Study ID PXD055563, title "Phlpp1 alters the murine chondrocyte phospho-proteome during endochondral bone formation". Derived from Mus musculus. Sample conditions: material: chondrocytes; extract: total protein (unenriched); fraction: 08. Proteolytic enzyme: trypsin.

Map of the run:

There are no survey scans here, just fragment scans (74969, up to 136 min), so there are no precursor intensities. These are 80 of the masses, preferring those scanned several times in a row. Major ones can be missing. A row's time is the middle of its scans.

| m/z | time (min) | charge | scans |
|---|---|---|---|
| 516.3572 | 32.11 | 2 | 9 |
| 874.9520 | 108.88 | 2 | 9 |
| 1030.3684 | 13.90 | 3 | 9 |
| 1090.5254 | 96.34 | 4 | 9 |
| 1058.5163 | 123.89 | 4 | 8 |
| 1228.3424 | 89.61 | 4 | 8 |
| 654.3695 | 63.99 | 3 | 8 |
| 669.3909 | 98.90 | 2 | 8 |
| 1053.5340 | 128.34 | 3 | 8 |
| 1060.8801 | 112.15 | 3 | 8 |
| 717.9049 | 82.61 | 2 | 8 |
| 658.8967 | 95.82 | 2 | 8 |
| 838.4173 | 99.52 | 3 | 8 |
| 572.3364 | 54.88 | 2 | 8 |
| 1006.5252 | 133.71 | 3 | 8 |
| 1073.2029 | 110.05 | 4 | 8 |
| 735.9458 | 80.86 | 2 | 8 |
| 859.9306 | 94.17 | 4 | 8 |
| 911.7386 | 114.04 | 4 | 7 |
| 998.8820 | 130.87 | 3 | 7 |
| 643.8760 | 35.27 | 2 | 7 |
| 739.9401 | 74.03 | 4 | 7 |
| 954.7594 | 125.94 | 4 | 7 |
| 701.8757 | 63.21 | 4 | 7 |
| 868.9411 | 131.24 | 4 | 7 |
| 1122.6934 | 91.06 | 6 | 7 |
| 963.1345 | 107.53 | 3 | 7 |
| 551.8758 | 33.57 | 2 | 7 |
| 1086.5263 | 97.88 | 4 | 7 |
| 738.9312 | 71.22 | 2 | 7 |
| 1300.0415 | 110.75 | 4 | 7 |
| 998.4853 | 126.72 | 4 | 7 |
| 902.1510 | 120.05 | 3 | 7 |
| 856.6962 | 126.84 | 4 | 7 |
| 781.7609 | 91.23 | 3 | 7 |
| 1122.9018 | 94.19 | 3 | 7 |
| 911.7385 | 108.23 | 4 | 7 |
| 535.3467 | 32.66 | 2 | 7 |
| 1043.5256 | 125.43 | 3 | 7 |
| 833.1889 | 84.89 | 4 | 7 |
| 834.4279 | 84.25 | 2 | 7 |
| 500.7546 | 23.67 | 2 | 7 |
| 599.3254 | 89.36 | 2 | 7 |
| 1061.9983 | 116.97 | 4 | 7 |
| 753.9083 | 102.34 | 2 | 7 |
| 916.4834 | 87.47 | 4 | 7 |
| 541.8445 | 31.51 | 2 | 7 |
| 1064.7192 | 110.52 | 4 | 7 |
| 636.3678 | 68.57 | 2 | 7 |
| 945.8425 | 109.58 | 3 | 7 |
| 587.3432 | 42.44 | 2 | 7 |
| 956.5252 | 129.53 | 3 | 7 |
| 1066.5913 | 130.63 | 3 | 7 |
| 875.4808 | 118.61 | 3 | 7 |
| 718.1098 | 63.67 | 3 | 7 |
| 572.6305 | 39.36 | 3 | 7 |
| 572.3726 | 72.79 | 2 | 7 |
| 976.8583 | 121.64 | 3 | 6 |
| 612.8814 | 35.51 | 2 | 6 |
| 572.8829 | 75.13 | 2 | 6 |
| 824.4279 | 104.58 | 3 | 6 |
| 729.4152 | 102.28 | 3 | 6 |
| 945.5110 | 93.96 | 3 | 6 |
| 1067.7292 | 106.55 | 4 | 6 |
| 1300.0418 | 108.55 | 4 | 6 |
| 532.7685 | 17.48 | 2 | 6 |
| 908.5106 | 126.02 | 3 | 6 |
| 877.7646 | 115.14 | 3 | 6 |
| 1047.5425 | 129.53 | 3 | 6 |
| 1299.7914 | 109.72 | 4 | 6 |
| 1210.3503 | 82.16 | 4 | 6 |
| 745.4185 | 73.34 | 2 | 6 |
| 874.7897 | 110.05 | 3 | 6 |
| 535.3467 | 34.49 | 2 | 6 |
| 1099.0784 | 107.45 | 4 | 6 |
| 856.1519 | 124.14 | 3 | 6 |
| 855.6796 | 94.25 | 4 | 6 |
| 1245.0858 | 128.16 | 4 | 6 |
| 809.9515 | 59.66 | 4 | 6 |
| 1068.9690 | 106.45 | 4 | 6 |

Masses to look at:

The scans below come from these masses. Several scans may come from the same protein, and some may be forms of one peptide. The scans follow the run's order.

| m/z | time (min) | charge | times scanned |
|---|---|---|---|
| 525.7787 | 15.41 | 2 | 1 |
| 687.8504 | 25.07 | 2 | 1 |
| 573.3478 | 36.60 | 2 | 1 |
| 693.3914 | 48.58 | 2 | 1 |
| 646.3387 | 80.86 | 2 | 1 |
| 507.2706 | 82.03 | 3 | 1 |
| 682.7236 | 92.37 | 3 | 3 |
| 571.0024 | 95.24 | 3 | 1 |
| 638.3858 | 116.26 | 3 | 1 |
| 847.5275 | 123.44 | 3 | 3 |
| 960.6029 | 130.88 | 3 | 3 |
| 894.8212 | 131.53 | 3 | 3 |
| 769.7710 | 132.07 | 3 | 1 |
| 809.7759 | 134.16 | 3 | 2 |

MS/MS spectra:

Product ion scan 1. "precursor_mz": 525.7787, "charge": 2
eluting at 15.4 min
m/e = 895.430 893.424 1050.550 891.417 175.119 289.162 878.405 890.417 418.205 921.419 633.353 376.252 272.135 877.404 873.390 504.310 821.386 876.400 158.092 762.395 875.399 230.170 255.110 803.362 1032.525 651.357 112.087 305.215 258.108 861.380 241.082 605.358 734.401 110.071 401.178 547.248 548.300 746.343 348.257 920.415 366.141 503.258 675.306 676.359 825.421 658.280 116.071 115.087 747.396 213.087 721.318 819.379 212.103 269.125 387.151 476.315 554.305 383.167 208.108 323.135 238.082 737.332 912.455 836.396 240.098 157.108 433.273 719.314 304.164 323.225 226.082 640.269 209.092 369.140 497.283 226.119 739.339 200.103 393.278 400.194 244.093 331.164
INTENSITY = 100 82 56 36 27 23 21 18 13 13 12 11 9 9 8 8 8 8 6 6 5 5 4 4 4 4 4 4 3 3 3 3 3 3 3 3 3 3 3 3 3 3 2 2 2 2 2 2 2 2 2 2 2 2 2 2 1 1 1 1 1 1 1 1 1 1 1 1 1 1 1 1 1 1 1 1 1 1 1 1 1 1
Assignment: (tmtpro)-QAEGGER
Confidence in the match: 35%
Protein: Exosome complex component MTR3 (Exosc6, Q8BTW3), if the peptide is right
Assigned peaks:
175.119  y1
304.164  y2
418.205  y4
547.248  y5
433.273  b1
504.310  b2
633.353  b3
747.396  b5
157.108  y1-H2O
158.092  y1-NH3
400.194  y4-H2O
401.178  y4-NH3
476.315  a2
605.358  a3
1050.550  prec
112.087  immonium R-NH3
305.215  whole tag

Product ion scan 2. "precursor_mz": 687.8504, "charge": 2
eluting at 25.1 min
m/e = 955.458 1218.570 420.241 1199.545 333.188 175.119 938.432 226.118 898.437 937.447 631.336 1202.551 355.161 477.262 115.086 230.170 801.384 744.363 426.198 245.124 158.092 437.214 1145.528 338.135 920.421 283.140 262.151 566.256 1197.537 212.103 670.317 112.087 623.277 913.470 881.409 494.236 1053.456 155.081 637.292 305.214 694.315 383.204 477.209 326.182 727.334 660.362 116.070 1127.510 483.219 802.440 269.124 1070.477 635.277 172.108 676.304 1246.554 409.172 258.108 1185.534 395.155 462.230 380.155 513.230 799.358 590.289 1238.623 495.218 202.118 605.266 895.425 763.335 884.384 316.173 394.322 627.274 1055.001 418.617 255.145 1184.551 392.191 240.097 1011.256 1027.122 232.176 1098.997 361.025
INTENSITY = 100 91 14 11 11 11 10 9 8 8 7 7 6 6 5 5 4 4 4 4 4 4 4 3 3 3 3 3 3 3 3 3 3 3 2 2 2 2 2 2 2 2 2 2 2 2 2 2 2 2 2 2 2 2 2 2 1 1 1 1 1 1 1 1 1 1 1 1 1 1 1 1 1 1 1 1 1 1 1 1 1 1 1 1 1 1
Assignment: (tmtpro)-DGPGGPQEASR
Confidence in the match: 99%
Protein: Serine/threonine-protein kinase PAK 4 (Pak4, Q8BTW9)
Assigned peaks:
175.119  y1
262.151  y2
333.188  y3
462.230  y4
590.289  y5
744.363  y7
801.384  y8
898.437  y9
955.458  y10
420.241  b1
477.262  b2
631.336  b4
913.470  b7
158.092  y1-NH3
245.124  y2-NH3
670.317  y6-NH3
727.334  y7-NH3
392.191  y8-H2O^2
881.409  y9-NH3
937.447  y10-H2O
938.432  y10-NH3
155.081  int GP
212.103  int GPG
226.118  int PQ
240.097  int QE-H2O
258.108  int QE
269.124  int GPGG
283.140  int GPQ
355.161  int PQE
426.198  int PQEA
437.214  int PGGPQ
513.230  int PQEAS
566.256  int PGGPQE
112.087  immonium R-NH3
305.214  whole tag

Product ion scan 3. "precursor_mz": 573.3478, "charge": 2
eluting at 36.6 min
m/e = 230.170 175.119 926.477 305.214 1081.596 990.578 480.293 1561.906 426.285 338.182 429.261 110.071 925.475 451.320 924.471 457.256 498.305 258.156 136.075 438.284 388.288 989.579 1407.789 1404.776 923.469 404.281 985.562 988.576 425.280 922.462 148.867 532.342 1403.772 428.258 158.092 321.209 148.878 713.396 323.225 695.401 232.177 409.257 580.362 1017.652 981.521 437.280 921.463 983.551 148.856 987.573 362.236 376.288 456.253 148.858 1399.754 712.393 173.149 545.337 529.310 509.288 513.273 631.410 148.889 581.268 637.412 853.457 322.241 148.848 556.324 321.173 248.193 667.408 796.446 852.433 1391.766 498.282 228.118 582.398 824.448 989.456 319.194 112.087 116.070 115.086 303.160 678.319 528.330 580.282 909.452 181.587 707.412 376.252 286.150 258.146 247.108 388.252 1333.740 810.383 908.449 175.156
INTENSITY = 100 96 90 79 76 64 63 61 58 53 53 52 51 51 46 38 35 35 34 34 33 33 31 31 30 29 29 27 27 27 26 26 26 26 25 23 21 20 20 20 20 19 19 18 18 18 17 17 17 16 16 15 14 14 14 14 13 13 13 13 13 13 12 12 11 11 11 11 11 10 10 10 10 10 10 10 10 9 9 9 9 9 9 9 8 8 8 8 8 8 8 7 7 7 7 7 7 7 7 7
Assignment: unknown

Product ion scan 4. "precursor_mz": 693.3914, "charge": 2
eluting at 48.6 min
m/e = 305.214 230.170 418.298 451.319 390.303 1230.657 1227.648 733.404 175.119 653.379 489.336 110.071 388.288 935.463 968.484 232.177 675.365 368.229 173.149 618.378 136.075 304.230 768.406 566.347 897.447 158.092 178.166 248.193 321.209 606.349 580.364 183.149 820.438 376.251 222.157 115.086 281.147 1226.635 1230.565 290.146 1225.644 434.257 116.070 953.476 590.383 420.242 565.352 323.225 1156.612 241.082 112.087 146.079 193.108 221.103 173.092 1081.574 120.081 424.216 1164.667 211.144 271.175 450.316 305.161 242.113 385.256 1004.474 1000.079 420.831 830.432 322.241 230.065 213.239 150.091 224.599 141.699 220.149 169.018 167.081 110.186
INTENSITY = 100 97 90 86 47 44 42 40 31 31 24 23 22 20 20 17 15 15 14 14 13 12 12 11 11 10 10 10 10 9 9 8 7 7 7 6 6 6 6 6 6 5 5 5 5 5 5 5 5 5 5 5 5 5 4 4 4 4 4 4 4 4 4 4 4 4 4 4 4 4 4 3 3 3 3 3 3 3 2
Assignment: (tmtpro)-LAEDSDK(tmtpro)
Confidence in the match: 99%
Protein: Arsenite methyltransferase (As3mt, Q91WU5)
Assigned peaks:
451.319  y1
566.347  y2
653.379  y3
768.406  y4
897.447  y5
968.484  y6
418.298  b1
489.336  b2
618.378  b3
733.404  b4
820.438  b5
935.463  b6
390.303  a1
590.383  a3
305.214  whole tag

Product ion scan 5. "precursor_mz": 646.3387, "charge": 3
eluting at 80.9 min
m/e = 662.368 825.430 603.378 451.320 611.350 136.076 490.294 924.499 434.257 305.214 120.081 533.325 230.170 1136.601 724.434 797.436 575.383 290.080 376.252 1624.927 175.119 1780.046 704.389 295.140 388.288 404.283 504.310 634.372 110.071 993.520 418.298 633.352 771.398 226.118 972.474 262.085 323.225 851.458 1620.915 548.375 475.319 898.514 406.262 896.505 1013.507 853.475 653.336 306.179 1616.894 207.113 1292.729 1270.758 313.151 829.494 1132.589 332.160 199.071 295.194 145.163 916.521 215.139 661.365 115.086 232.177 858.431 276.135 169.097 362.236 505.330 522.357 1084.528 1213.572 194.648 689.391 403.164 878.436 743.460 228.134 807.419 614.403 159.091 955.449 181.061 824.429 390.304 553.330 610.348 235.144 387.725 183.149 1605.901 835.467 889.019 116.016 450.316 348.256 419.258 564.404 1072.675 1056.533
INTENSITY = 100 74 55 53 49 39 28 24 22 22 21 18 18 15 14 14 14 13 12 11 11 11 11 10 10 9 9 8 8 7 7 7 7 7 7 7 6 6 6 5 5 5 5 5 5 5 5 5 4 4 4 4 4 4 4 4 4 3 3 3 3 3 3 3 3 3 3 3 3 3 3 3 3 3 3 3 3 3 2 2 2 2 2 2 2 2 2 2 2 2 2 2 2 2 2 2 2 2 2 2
Assignment: (tmtpro)-EVEYVC(cam)ELC(cam)K(tmtpro)
Confidence in the match: 99%
Protein: LIM and cysteine-rich domains protein 1 (Lmcd1, Q8VEE1)
Assigned peaks:
451.320  y1
611.350  y2
306.179  y2^2
724.434  y3
853.475  y4
1013.507  y5
434.257  b1
533.325  b2
662.368  b3
825.430  b4
924.499  b5
1084.528  b6
1213.572  b7
835.467  y4-H2O
807.419  b4-H2O
406.262  a1
505.330  a2
634.372  a3
797.436  a4
896.505  a5
1056.533  a6
262.085  int C(cam)E-CO
290.080  int C(cam)E
403.164  int C(cam)EL
136.076  immonium Y
305.214  whole tag

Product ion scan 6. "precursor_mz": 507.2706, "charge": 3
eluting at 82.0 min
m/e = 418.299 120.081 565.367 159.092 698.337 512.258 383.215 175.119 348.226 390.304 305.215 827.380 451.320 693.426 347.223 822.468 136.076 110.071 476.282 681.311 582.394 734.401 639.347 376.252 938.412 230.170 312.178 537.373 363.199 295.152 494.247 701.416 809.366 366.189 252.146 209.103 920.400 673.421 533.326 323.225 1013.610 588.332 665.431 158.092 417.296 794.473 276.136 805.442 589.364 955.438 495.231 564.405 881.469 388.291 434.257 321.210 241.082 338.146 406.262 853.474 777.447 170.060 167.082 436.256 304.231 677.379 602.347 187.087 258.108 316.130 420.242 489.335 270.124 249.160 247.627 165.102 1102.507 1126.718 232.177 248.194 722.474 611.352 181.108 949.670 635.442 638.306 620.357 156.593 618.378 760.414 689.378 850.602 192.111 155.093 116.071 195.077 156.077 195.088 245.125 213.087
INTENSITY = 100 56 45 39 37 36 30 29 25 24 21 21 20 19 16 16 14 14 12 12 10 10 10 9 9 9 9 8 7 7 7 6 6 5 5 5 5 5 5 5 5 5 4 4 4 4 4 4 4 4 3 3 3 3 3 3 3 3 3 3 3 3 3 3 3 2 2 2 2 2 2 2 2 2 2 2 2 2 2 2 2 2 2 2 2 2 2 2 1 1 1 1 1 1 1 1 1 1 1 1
Assignment: (tmtpro)-LFQEWEAHR
Confidence in the match: 99%
Protein: Ribosome quality control complex subunit TCF25 (Tcf25, Q8R3L2)
Assigned peaks:
175.119  y1
312.178  y2
156.593  y2^2
383.215  y3
192.111  y3^2
512.258  y4
698.337  y5
827.380  y6
955.438  y7
1102.507  y8
418.299  b1
565.367  b2
693.426  b3
822.468  b4
158.092  y1-NH3
295.152  y2-NH3
366.189  y3-NH3
494.247  y4-H2O
495.231  y4-NH3
247.627  y4-H2O^2
681.311  y5-NH3
809.366  y6-H2O
938.412  y7-NH3
805.442  b4-NH3
390.304  a1
537.373  a2
665.431  a3
794.473  a4
181.108  int AH-CO
209.103  int AH
258.108  int QE
276.136  int FQ
316.130  int EW
338.146  int EAH
110.071  immonium H
120.081  immonium F
159.092  immonium W
305.215  whole tag

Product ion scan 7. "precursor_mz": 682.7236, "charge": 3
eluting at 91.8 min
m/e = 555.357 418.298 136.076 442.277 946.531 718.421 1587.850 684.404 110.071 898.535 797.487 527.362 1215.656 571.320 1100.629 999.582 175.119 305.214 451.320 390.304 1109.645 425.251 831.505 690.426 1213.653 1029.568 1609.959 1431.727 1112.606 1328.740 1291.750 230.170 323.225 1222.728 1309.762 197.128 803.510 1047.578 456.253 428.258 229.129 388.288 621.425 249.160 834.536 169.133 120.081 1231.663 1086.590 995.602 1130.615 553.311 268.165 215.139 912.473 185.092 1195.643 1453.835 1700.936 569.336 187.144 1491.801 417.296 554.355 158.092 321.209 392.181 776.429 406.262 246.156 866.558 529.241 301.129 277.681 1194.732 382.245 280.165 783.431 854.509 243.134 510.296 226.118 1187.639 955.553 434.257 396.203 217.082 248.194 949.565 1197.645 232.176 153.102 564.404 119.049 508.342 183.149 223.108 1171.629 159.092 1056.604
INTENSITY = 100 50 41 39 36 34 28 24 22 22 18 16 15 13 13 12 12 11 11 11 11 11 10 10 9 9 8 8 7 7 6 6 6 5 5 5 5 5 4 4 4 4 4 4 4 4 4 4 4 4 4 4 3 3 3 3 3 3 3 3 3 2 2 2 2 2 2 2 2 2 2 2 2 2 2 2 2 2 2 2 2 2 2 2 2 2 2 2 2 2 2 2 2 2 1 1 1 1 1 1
Assignment: (tmtpro)-IHYLDTTTLIEPVAR
Confidence in the match: 99%
Protein: Adapter molecule crk (Crk, Q64010)
Assigned peaks:
175.119  y1
246.156  y2
442.277  y4
571.320  y5
684.404  y6
797.487  y7
898.535  y8
999.582  y9
1100.629  y10
1215.656  y11
1328.740  y12
1491.801  y13
418.298  b1
555.357  b2
718.421  b3
831.505  b4
946.531  b5
1047.578  b6
158.092  y1-NH3
229.129  y2-NH3
425.251  y4-NH3
553.311  y5-H2O
1197.645  y11-H2O
1029.568  b6-H2O
1130.615  b7-H2O
1231.663  b8-H2O
390.304  a1
527.362  a2
690.426  a3
803.510  a4
169.133  int PV-CO
187.144  int TL-CO
197.128  int PV
215.139  int TL
217.082  int DT
243.134  int IE
268.165  int PVA
301.129  int HY
392.181  int YLD
529.241  int HYLD
110.071  immonium H
136.076  immonium Y
305.214  whole tag

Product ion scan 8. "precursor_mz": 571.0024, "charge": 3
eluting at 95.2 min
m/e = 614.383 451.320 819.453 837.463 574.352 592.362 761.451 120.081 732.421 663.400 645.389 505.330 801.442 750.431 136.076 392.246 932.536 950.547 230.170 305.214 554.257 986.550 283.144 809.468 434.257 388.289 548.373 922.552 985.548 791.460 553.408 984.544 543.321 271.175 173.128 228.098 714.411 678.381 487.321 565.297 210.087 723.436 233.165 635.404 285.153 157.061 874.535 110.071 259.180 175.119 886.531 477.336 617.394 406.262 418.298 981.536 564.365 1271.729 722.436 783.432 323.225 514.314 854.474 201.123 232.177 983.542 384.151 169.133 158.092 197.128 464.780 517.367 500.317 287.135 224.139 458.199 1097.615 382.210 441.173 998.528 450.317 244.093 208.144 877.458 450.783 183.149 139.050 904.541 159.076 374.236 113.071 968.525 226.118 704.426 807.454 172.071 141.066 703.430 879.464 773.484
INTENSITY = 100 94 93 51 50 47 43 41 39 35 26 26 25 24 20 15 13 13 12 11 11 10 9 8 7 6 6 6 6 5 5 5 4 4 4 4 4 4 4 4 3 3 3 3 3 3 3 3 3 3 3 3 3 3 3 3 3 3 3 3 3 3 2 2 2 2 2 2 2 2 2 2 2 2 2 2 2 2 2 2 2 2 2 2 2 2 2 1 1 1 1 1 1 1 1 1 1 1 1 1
Assignment: (tmtpro)-SLSASSLFYK(tmtpro)
Confidence in the match: 99%
Protein: Mannosyl-oligosaccharide glucosidase (Mogs, Q80UM7)
Assigned peaks:
451.320  y1
614.383  y2
761.451  y3
874.535  y4
392.246  b1
505.330  b2
592.362  b3
663.400  b4
750.431  b5
837.463  b6
950.547  b7
1097.615  b8
487.321  b2-H2O
574.352  b3-H2O
645.389  b4-H2O
732.421  b5-H2O
819.453  b6-H2O
932.536  b7-H2O
477.336  a2
564.365  a3
635.404  a4
722.436  a5
809.468  a6
922.552  a7
141.066  int SA-H2O
159.076  int SA
173.128  int LS-CO
201.123  int LS
120.081  immonium F
136.076  immonium Y
305.214  whole tag

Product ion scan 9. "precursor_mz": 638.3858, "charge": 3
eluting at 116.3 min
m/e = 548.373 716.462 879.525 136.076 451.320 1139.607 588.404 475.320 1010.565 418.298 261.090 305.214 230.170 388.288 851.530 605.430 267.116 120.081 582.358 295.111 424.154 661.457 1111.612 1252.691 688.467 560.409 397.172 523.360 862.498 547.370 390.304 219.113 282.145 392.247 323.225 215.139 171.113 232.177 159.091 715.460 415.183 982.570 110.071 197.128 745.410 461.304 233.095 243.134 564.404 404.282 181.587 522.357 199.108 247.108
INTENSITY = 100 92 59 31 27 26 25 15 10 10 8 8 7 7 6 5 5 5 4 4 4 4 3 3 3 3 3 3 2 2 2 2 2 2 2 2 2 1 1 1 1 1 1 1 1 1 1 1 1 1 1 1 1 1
Assignment: (tmtpro)-LGLQYMELIPK(tmtpro)
Confidence in the match: 99%
Protein: LIM and cysteine-rich domains protein 1 (Lmcd1, Q8VEE1)
Assigned peaks:
451.320  y1
548.373  y2
661.457  y3
418.298  b1
475.320  b2
588.404  b3
716.462  b4
879.525  b5
1010.565  b6
1139.607  b7
1252.691  b8
862.498  b5-NH3
390.304  a1
560.409  a3
688.467  a4
851.530  a5
982.570  a6
1111.612  a7
171.113  int GL
215.139  int EL-CO
233.095  int ME-CO
243.134  int EL
261.090  int ME
267.116  int YM-CO
295.111  int YM
424.154  int YME
136.076  immonium Y
305.214  whole tag

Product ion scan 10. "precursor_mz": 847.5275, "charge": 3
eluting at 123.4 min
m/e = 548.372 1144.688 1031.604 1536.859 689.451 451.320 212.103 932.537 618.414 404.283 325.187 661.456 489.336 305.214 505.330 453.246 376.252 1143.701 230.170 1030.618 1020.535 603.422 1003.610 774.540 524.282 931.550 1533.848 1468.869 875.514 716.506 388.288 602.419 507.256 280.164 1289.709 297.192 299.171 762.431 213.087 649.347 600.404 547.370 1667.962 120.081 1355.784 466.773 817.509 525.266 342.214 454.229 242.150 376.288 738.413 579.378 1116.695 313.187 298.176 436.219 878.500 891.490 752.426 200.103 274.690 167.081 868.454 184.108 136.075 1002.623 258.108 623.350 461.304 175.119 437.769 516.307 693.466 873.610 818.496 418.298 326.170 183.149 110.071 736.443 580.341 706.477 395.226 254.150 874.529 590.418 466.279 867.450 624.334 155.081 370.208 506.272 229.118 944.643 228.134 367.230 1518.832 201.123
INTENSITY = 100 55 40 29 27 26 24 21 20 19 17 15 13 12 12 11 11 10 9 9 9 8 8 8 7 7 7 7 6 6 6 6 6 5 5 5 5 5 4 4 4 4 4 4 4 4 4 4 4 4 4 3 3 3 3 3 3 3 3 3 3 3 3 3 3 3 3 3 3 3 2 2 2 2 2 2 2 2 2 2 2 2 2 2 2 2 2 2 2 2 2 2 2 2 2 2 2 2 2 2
Assignment: (tmtpro)-VTIAQ(deam)GGVLPNIQAVLLPK(tmtpro)
Confidence in the match: 80%
Not ruled out: (tmtpro)-VTIAQGGVLPN(deam)IQAVLLPK(tmtpro) 10%
Protein: Histone H2AX (H2ax, P27661) (or a close relative)
Assigned peaks under the best match:
451.320  y1
548.372  y2
274.690  y2^2
661.456  y3
774.540  y4
873.610  y5
944.643  y6
404.283  b1
505.330  b2
618.414  b3
689.451  b4
818.496  b5
875.514  b6
932.537  b7
1031.604  b8
1144.688  b9
1355.784  b11
1468.869  b12
1667.962  b14
600.404  b3-H2O
376.288  a1
590.418  a3
1003.610  a8
1116.695  a9
184.108  int PN-CO
200.103  int QA
212.103  int PN
228.134  int NI
242.150  int IQ
258.108  int AQ(deam)G
299.171  int QAV
313.187  int IQA
325.187  int LPN
453.246  int PNIQ
524.282  int PNIQA
623.350  int PNIQAV
305.214  whole tag

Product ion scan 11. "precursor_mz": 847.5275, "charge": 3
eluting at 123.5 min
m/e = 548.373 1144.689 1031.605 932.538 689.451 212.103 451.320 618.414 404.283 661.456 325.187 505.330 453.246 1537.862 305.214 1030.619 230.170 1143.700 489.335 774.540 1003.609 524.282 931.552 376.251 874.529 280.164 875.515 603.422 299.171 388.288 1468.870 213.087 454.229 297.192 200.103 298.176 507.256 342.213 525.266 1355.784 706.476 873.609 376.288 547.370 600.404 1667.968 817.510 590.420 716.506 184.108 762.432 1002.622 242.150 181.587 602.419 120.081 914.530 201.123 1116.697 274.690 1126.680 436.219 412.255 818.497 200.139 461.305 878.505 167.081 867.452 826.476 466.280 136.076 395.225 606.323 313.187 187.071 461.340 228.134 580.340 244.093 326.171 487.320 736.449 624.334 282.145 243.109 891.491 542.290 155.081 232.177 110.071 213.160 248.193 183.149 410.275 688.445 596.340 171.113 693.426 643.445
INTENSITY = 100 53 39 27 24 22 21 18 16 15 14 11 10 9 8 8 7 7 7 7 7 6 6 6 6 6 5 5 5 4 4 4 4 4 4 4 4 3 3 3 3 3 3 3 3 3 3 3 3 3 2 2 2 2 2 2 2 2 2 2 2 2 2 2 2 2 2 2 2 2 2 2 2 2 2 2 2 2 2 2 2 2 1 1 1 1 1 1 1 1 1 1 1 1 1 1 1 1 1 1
Assignment: (tmtpro)-VTIAQGGVLPN(deam)IQAVLLPK(tmtpro)
Confidence in the match: 35%
Not ruled out: (tmtpro)-VTIAQ(deam)GGVLPNIQAVLLPK(tmtpro) 20%
Protein: Histone H2AX (H2ax, P27661) (or a close relative), if the peptide is right
Assigned peaks under the best match:
451.320  y1
548.373  y2
274.690  y2^2
661.456  y3
774.540  y4
873.609  y5
404.283  b1
505.330  b2
618.414  b3
689.451  b4
817.510  b5
874.529  b6
931.552  b7
1030.619  b8
1143.700  b9
1355.784  b11
1468.870  b12
1667.968  b14
643.445  y3-H2O
487.320  b2-H2O
600.404  b3-H2O
914.530  b7-NH3
1126.680  b9-NH3
376.288  a1
590.420  a3
1002.622  a8
171.113  int AV
200.103  int AQ
213.087  int PN(deam)
213.160  int VL
242.150  int IQ
243.109  int QGG
299.171  int QAV
313.187  int IAQ
326.171  int LPN(deam)
412.255  int IQAV
454.229  int PN(deam)IQ
525.266  int PN(deam)IQA
624.334  int PN(deam)IQAV
305.214  whole tag

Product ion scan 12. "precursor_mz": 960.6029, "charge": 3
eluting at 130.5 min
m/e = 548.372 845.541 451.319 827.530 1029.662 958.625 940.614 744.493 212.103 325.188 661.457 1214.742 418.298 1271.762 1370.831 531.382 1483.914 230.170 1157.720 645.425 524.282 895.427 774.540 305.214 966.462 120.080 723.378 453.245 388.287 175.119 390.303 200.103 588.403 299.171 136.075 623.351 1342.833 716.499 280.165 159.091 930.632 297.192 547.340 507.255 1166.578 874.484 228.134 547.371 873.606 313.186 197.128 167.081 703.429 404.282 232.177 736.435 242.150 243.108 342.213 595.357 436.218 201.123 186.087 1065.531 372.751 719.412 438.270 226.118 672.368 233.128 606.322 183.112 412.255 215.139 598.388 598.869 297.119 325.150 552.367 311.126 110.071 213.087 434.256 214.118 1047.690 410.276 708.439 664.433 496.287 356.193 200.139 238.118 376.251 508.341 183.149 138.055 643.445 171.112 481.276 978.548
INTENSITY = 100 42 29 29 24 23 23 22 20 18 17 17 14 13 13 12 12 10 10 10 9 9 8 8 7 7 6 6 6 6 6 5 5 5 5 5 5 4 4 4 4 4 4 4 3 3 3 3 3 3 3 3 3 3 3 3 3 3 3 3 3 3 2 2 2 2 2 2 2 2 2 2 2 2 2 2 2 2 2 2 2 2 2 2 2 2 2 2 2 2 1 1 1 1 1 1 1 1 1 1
Assignment: (tmtpro)-LLGGVTIAQGGVLPNIQAVLLPK(tmtpro)
Confidence in the match: 99%
Protein: Histone H2AX (H2ax, P27661) (or a close relative)
Assigned peaks:
451.319  y1
548.372  y2
661.457  y3
774.540  y4
873.606  y5
418.298  b1
531.382  b2
588.403  b3
645.425  b4
744.493  b5
845.541  b6
958.625  b7
1029.662  b8
1157.720  b9
1214.742  b10
1271.762  b11
1370.831  b12
1483.914  b13
643.445  y3-H2O
827.530  b6-H2O
940.614  b7-H2O
390.303  a1
716.499  a5
930.632  a7
1342.833  a12
171.112  int LG
183.112  int VT-H2O
186.087  int QG
197.128  int TI-H2O
200.103  int AQ
200.139  int NI-CO
201.123  int VT
212.103  int PN
214.118  int GGV
215.139  int TI
228.134  int NI
242.150  int IQ
243.108  int QGG
299.171  int QAV
313.186  int IAQ
325.188  int LPN
356.193  int NIQ
412.255  int IQAV
438.270  int LPNI
453.245  int PNIQ
524.282  int PNIQA
623.351  int PNIQAV
305.214  whole tag

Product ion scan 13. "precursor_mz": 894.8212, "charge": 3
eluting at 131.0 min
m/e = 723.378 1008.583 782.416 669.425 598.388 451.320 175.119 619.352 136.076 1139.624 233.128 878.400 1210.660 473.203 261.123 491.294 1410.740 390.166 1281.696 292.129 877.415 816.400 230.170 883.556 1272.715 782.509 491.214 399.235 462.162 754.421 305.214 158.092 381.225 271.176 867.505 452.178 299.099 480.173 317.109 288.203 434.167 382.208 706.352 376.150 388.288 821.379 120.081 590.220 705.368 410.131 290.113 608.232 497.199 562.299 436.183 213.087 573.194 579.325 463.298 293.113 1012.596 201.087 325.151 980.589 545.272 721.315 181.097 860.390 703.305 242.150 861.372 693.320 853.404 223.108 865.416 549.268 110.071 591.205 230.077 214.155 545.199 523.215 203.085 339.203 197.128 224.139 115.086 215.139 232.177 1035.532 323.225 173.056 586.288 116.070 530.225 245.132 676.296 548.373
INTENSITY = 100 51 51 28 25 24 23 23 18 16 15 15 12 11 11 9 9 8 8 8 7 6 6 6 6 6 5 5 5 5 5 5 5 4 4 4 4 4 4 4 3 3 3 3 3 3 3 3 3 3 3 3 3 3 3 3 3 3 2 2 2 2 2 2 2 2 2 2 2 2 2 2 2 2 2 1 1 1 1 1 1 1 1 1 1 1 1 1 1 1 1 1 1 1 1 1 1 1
Assignment: (tmtpro)-WQYLLMAAEPYETIAFK(tmtpro)
Confidence in the match: 99%
Protein: Splicing factor 3A subunit 2 (Sf3a2, G3UVU2)
Assigned peaks:
451.320  y1
598.388  y2
669.425  y3
782.509  y4
883.556  y5
1012.596  y6
1272.715  y8
491.294  b1
619.352  b2
782.416  b3
1008.583  b5
1139.624  b6
1210.660  b7
1281.696  b8
1410.740  b9
579.325  y7-H2O^2
463.298  a1
754.421  a3
980.589  a5
197.128  int TI-H2O
201.087  int AE
203.085  int MA
215.139  int TI
233.128  int PY-CO
245.132  int LM
261.123  int PY
292.129  int QY
293.113  int YE
390.166  int EPY
491.214  int PYET
120.081  immonium F
136.076  immonium Y
305.214  whole tag

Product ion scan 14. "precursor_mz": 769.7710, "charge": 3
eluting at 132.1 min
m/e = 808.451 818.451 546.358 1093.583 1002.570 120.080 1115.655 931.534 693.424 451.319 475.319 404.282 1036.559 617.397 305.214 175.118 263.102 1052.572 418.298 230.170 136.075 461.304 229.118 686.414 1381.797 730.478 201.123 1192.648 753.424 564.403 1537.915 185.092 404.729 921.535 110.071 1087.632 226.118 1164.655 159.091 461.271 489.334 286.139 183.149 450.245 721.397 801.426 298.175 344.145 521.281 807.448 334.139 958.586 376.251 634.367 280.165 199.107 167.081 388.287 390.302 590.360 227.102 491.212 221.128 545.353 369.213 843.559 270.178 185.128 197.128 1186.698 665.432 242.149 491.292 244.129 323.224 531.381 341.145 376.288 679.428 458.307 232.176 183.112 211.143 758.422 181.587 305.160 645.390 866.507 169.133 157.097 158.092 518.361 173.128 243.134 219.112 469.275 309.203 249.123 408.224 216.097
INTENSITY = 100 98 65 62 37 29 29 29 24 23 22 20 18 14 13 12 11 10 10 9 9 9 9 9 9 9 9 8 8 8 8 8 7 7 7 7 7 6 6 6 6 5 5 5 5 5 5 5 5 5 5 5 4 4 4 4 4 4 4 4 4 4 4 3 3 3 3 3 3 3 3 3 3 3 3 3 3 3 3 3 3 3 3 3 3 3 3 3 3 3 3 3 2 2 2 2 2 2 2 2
Assignment: (tmtpro)-VAAFDLDGVLALPSIAGAFR
Confidence in the match: 99%
Protein: Bifunctional epoxide hydrolase 2 (Ephx2, P34914)
Assigned peaks:
175.118  y1
450.245  y4
521.281  y5
634.367  y6
721.397  y7
818.451  y8
931.534  y9
1002.570  y10
1115.655  y11
404.282  b1
475.319  b2
546.358  b3
693.424  b4
808.451  b5
921.535  b6
1036.559  b7
1093.583  b8
1192.648  b9
158.092  y1-NH3
305.160  y2-NH3
801.426  y8-NH3
376.288  a1
518.361  a3
665.432  a4
1164.655  a9
157.097  int GV
167.081  int PS-H2O
173.128  int SI-CO
183.112  int SI-H2O
183.149  int LP-CO
185.092  int PS
185.128  int LA
201.123  int SI
211.143  int LP
219.112  int AF
229.118  int DL
242.149  int IAG
263.102  int FD
280.165  int LPS-H2O
286.139  int LDG
298.175  int LPS
334.139  int AFD
344.145  int DLD
369.213  int ALPS
491.212  int FDLD
120.080  immonium F
305.214  whole tag

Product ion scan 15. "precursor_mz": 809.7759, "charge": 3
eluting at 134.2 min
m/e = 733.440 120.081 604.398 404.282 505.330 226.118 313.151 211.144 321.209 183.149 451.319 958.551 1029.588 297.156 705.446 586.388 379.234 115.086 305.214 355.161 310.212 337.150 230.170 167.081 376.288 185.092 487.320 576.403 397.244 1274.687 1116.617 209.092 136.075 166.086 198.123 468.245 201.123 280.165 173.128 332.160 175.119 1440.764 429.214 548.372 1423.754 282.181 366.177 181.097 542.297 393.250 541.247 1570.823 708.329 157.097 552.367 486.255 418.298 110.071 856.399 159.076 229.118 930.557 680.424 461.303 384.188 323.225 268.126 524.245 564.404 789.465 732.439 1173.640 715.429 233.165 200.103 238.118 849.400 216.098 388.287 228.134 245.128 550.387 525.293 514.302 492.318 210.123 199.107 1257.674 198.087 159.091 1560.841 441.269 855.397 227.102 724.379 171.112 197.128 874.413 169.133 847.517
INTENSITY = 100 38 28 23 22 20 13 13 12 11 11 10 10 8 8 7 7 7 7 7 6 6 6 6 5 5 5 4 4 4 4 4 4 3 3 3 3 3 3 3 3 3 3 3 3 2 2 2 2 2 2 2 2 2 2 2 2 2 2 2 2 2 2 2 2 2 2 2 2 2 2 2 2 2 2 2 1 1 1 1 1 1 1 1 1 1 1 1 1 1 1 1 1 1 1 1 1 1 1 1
Assignment: (tmtpro)-VTVEPQASGTPSFPLVSLFF
Confidence in the match: 99%
Protein: Mannosyl-oligosaccharide glucosidase (Mogs, Q80UM7)
Assigned peaks:
166.086  y1
313.151  y2
404.282  b1
505.330  b2
604.398  b3
733.440  b4
958.551  b6
1029.588  b7
1116.617  b8
1173.640  b9
1274.687  b10
487.320  b2-H2O
586.388  b3-H2O
715.429  b4-H2O
1440.764  b12-H2O
376.288  a1
576.403  a3
705.446  a4
930.557  a6
157.097  int PS-CO
159.076  int AS
167.081  int PS-H2O
171.112  int TP-CO
173.128  int TV-CO
181.097  int TP-H2O
183.149  int PL-CO
185.092  int PS
198.087  int ASG-H2O
198.123  int PQ-CO
199.107  int TP
200.103  int QA
201.123  int TV
209.092  int EP-H2O
211.144  int PL
216.098  int ASG
226.118  int PQ
227.102  int EP
229.118  int VE
245.128  int FP
297.156  int PQA
310.212  int PLV
332.160  int PSF
337.150  int EPQ-H2O
355.161  int EPQ
384.188  int PQAS
397.244  int PLVS
429.214  int PSFP
542.297  int PSFPL
120.081  immonium F
305.214  whole tag

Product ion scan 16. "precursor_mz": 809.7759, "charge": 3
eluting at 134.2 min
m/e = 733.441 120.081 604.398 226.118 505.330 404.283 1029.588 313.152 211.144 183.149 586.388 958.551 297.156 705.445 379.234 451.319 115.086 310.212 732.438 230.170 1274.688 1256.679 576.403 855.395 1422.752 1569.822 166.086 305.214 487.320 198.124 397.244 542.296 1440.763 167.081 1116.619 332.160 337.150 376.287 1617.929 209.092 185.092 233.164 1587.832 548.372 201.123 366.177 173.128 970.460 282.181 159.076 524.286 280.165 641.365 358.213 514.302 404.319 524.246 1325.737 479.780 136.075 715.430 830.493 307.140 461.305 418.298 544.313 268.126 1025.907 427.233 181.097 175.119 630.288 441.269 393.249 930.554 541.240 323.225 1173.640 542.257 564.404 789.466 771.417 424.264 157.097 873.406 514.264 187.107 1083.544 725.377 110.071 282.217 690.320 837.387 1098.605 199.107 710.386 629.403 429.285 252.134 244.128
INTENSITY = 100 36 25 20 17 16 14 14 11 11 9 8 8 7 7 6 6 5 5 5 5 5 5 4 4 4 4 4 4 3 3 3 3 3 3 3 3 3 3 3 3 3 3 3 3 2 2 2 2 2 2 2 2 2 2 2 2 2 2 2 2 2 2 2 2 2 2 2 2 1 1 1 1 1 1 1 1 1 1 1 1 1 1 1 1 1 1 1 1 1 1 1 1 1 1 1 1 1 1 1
Same precursor as scan 15 and at about the same time. Recurring here: that scan's b4, b6, b7, b8, b9, b10, y1 and y2.
Assignment: (tmtpro)-VTVEPQASGTPSFPLVSLFF
Confidence in the match: 99%
Protein: Mannosyl-oligosaccharide glucosidase (Mogs, Q80UM7)
Assigned peaks:
166.086  y1
313.152  y2
404.283  b1
505.330  b2
604.398  b3
733.441  b4
830.493  b5
958.551  b6
1029.588  b7
1116.619  b8
1173.640  b9
1274.688  b10
487.320  b2-H2O
586.388  b3-H2O
715.430  b4-H2O
1098.605  b8-H2O
1256.679  b10-H2O
1440.763  b12-H2O
1587.832  b13-H2O
376.287  a1
576.403  a3
705.445  a4
930.554  a6
157.097  int PS-CO
159.076  int AS
167.081  int PS-H2O
173.128  int TV-CO
181.097  int TP-H2O
183.149  int PL-CO
185.092  int PS
187.107  int VS
198.124  int PQ-CO
199.107  int TP
201.123  int TV
211.144  int PL
226.118  int PQ
297.156  int PQA
310.212  int PLV
332.160  int PSF
358.213  int FPL
397.244  int PLVS
542.257  int PQASGT
542.296  int PSFPL
641.365  int PSFPLV
120.081  immonium F
305.214  whole tag

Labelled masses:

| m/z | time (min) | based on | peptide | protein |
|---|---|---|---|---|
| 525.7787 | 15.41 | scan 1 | (tmtpro)-QAEGGER (only a guess) | Exosc6, if the peptide is right |
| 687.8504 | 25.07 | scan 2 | (tmtpro)-DGPGGPQEASR | Pak4 |
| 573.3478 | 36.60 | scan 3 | unassigned | - |
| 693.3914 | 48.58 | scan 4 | (tmtpro)-LAEDSDK(tmtpro) | As3mt |
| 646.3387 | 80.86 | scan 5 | (tmtpro)-EVEYVC(cam)ELC(cam)K(tmtpro) | Lmcd1 |
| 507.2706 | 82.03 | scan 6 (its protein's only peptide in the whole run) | (tmtpro)-LFQEWEAHR | Tcf25 (rests on one peptide) |
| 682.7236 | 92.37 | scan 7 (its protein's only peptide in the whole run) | (tmtpro)-IHYLDTTTLIEPVAR | Crk (rests on one peptide) |
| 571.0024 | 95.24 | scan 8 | (tmtpro)-SLSASSLFYK(tmtpro) | Mogs |
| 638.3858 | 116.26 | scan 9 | (tmtpro)-LGLQYMELIPK(tmtpro) | Lmcd1 |
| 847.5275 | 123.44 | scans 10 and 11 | (tmtpro)-VTIAQ(deam)GGVLPNIQAVLLPK(tmtpro) (site uncertain) | H2ax (or a close relative) |
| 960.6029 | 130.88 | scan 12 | (tmtpro)-LLGGVTIAQGGVLPNIQAVLLPK(tmtpro) | H2ax (or a close relative) |
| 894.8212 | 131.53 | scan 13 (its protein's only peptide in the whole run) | (tmtpro)-WQYLLMAAEPYETIAFK(tmtpro) | Sf3a2 (rests on one peptide) |
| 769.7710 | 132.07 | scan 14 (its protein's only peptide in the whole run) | (tmtpro)-VAAFDLDGVLALPSIAGAFR | Ephx2 (rests on one peptide) |
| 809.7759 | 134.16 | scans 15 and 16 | (tmtpro)-VTVEPQASGTPSFPLVSLFF | Mogs |

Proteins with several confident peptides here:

- Scans 5 and 9: 2 peptides of LIM and cysteine-rich domains protein 1 (Lmcd1, Q8VEE1). These scans cover residues 129-139 and 238-247 of its 365 residues.
- Scans 8, 15 and 16: 2 peptides of Mannosyl-oligosaccharide glucosidase (Mogs, Q80UM7). These scans cover residues 187-206 and 727-736 of its 834 residues.
- Scans 10 and 12: 2 peptides of Histone H2AX (H2ax, P27661). These scans cover residues 97-119 of its 143 residues. Each could also come from a close relative. Scan 11 may belong here too.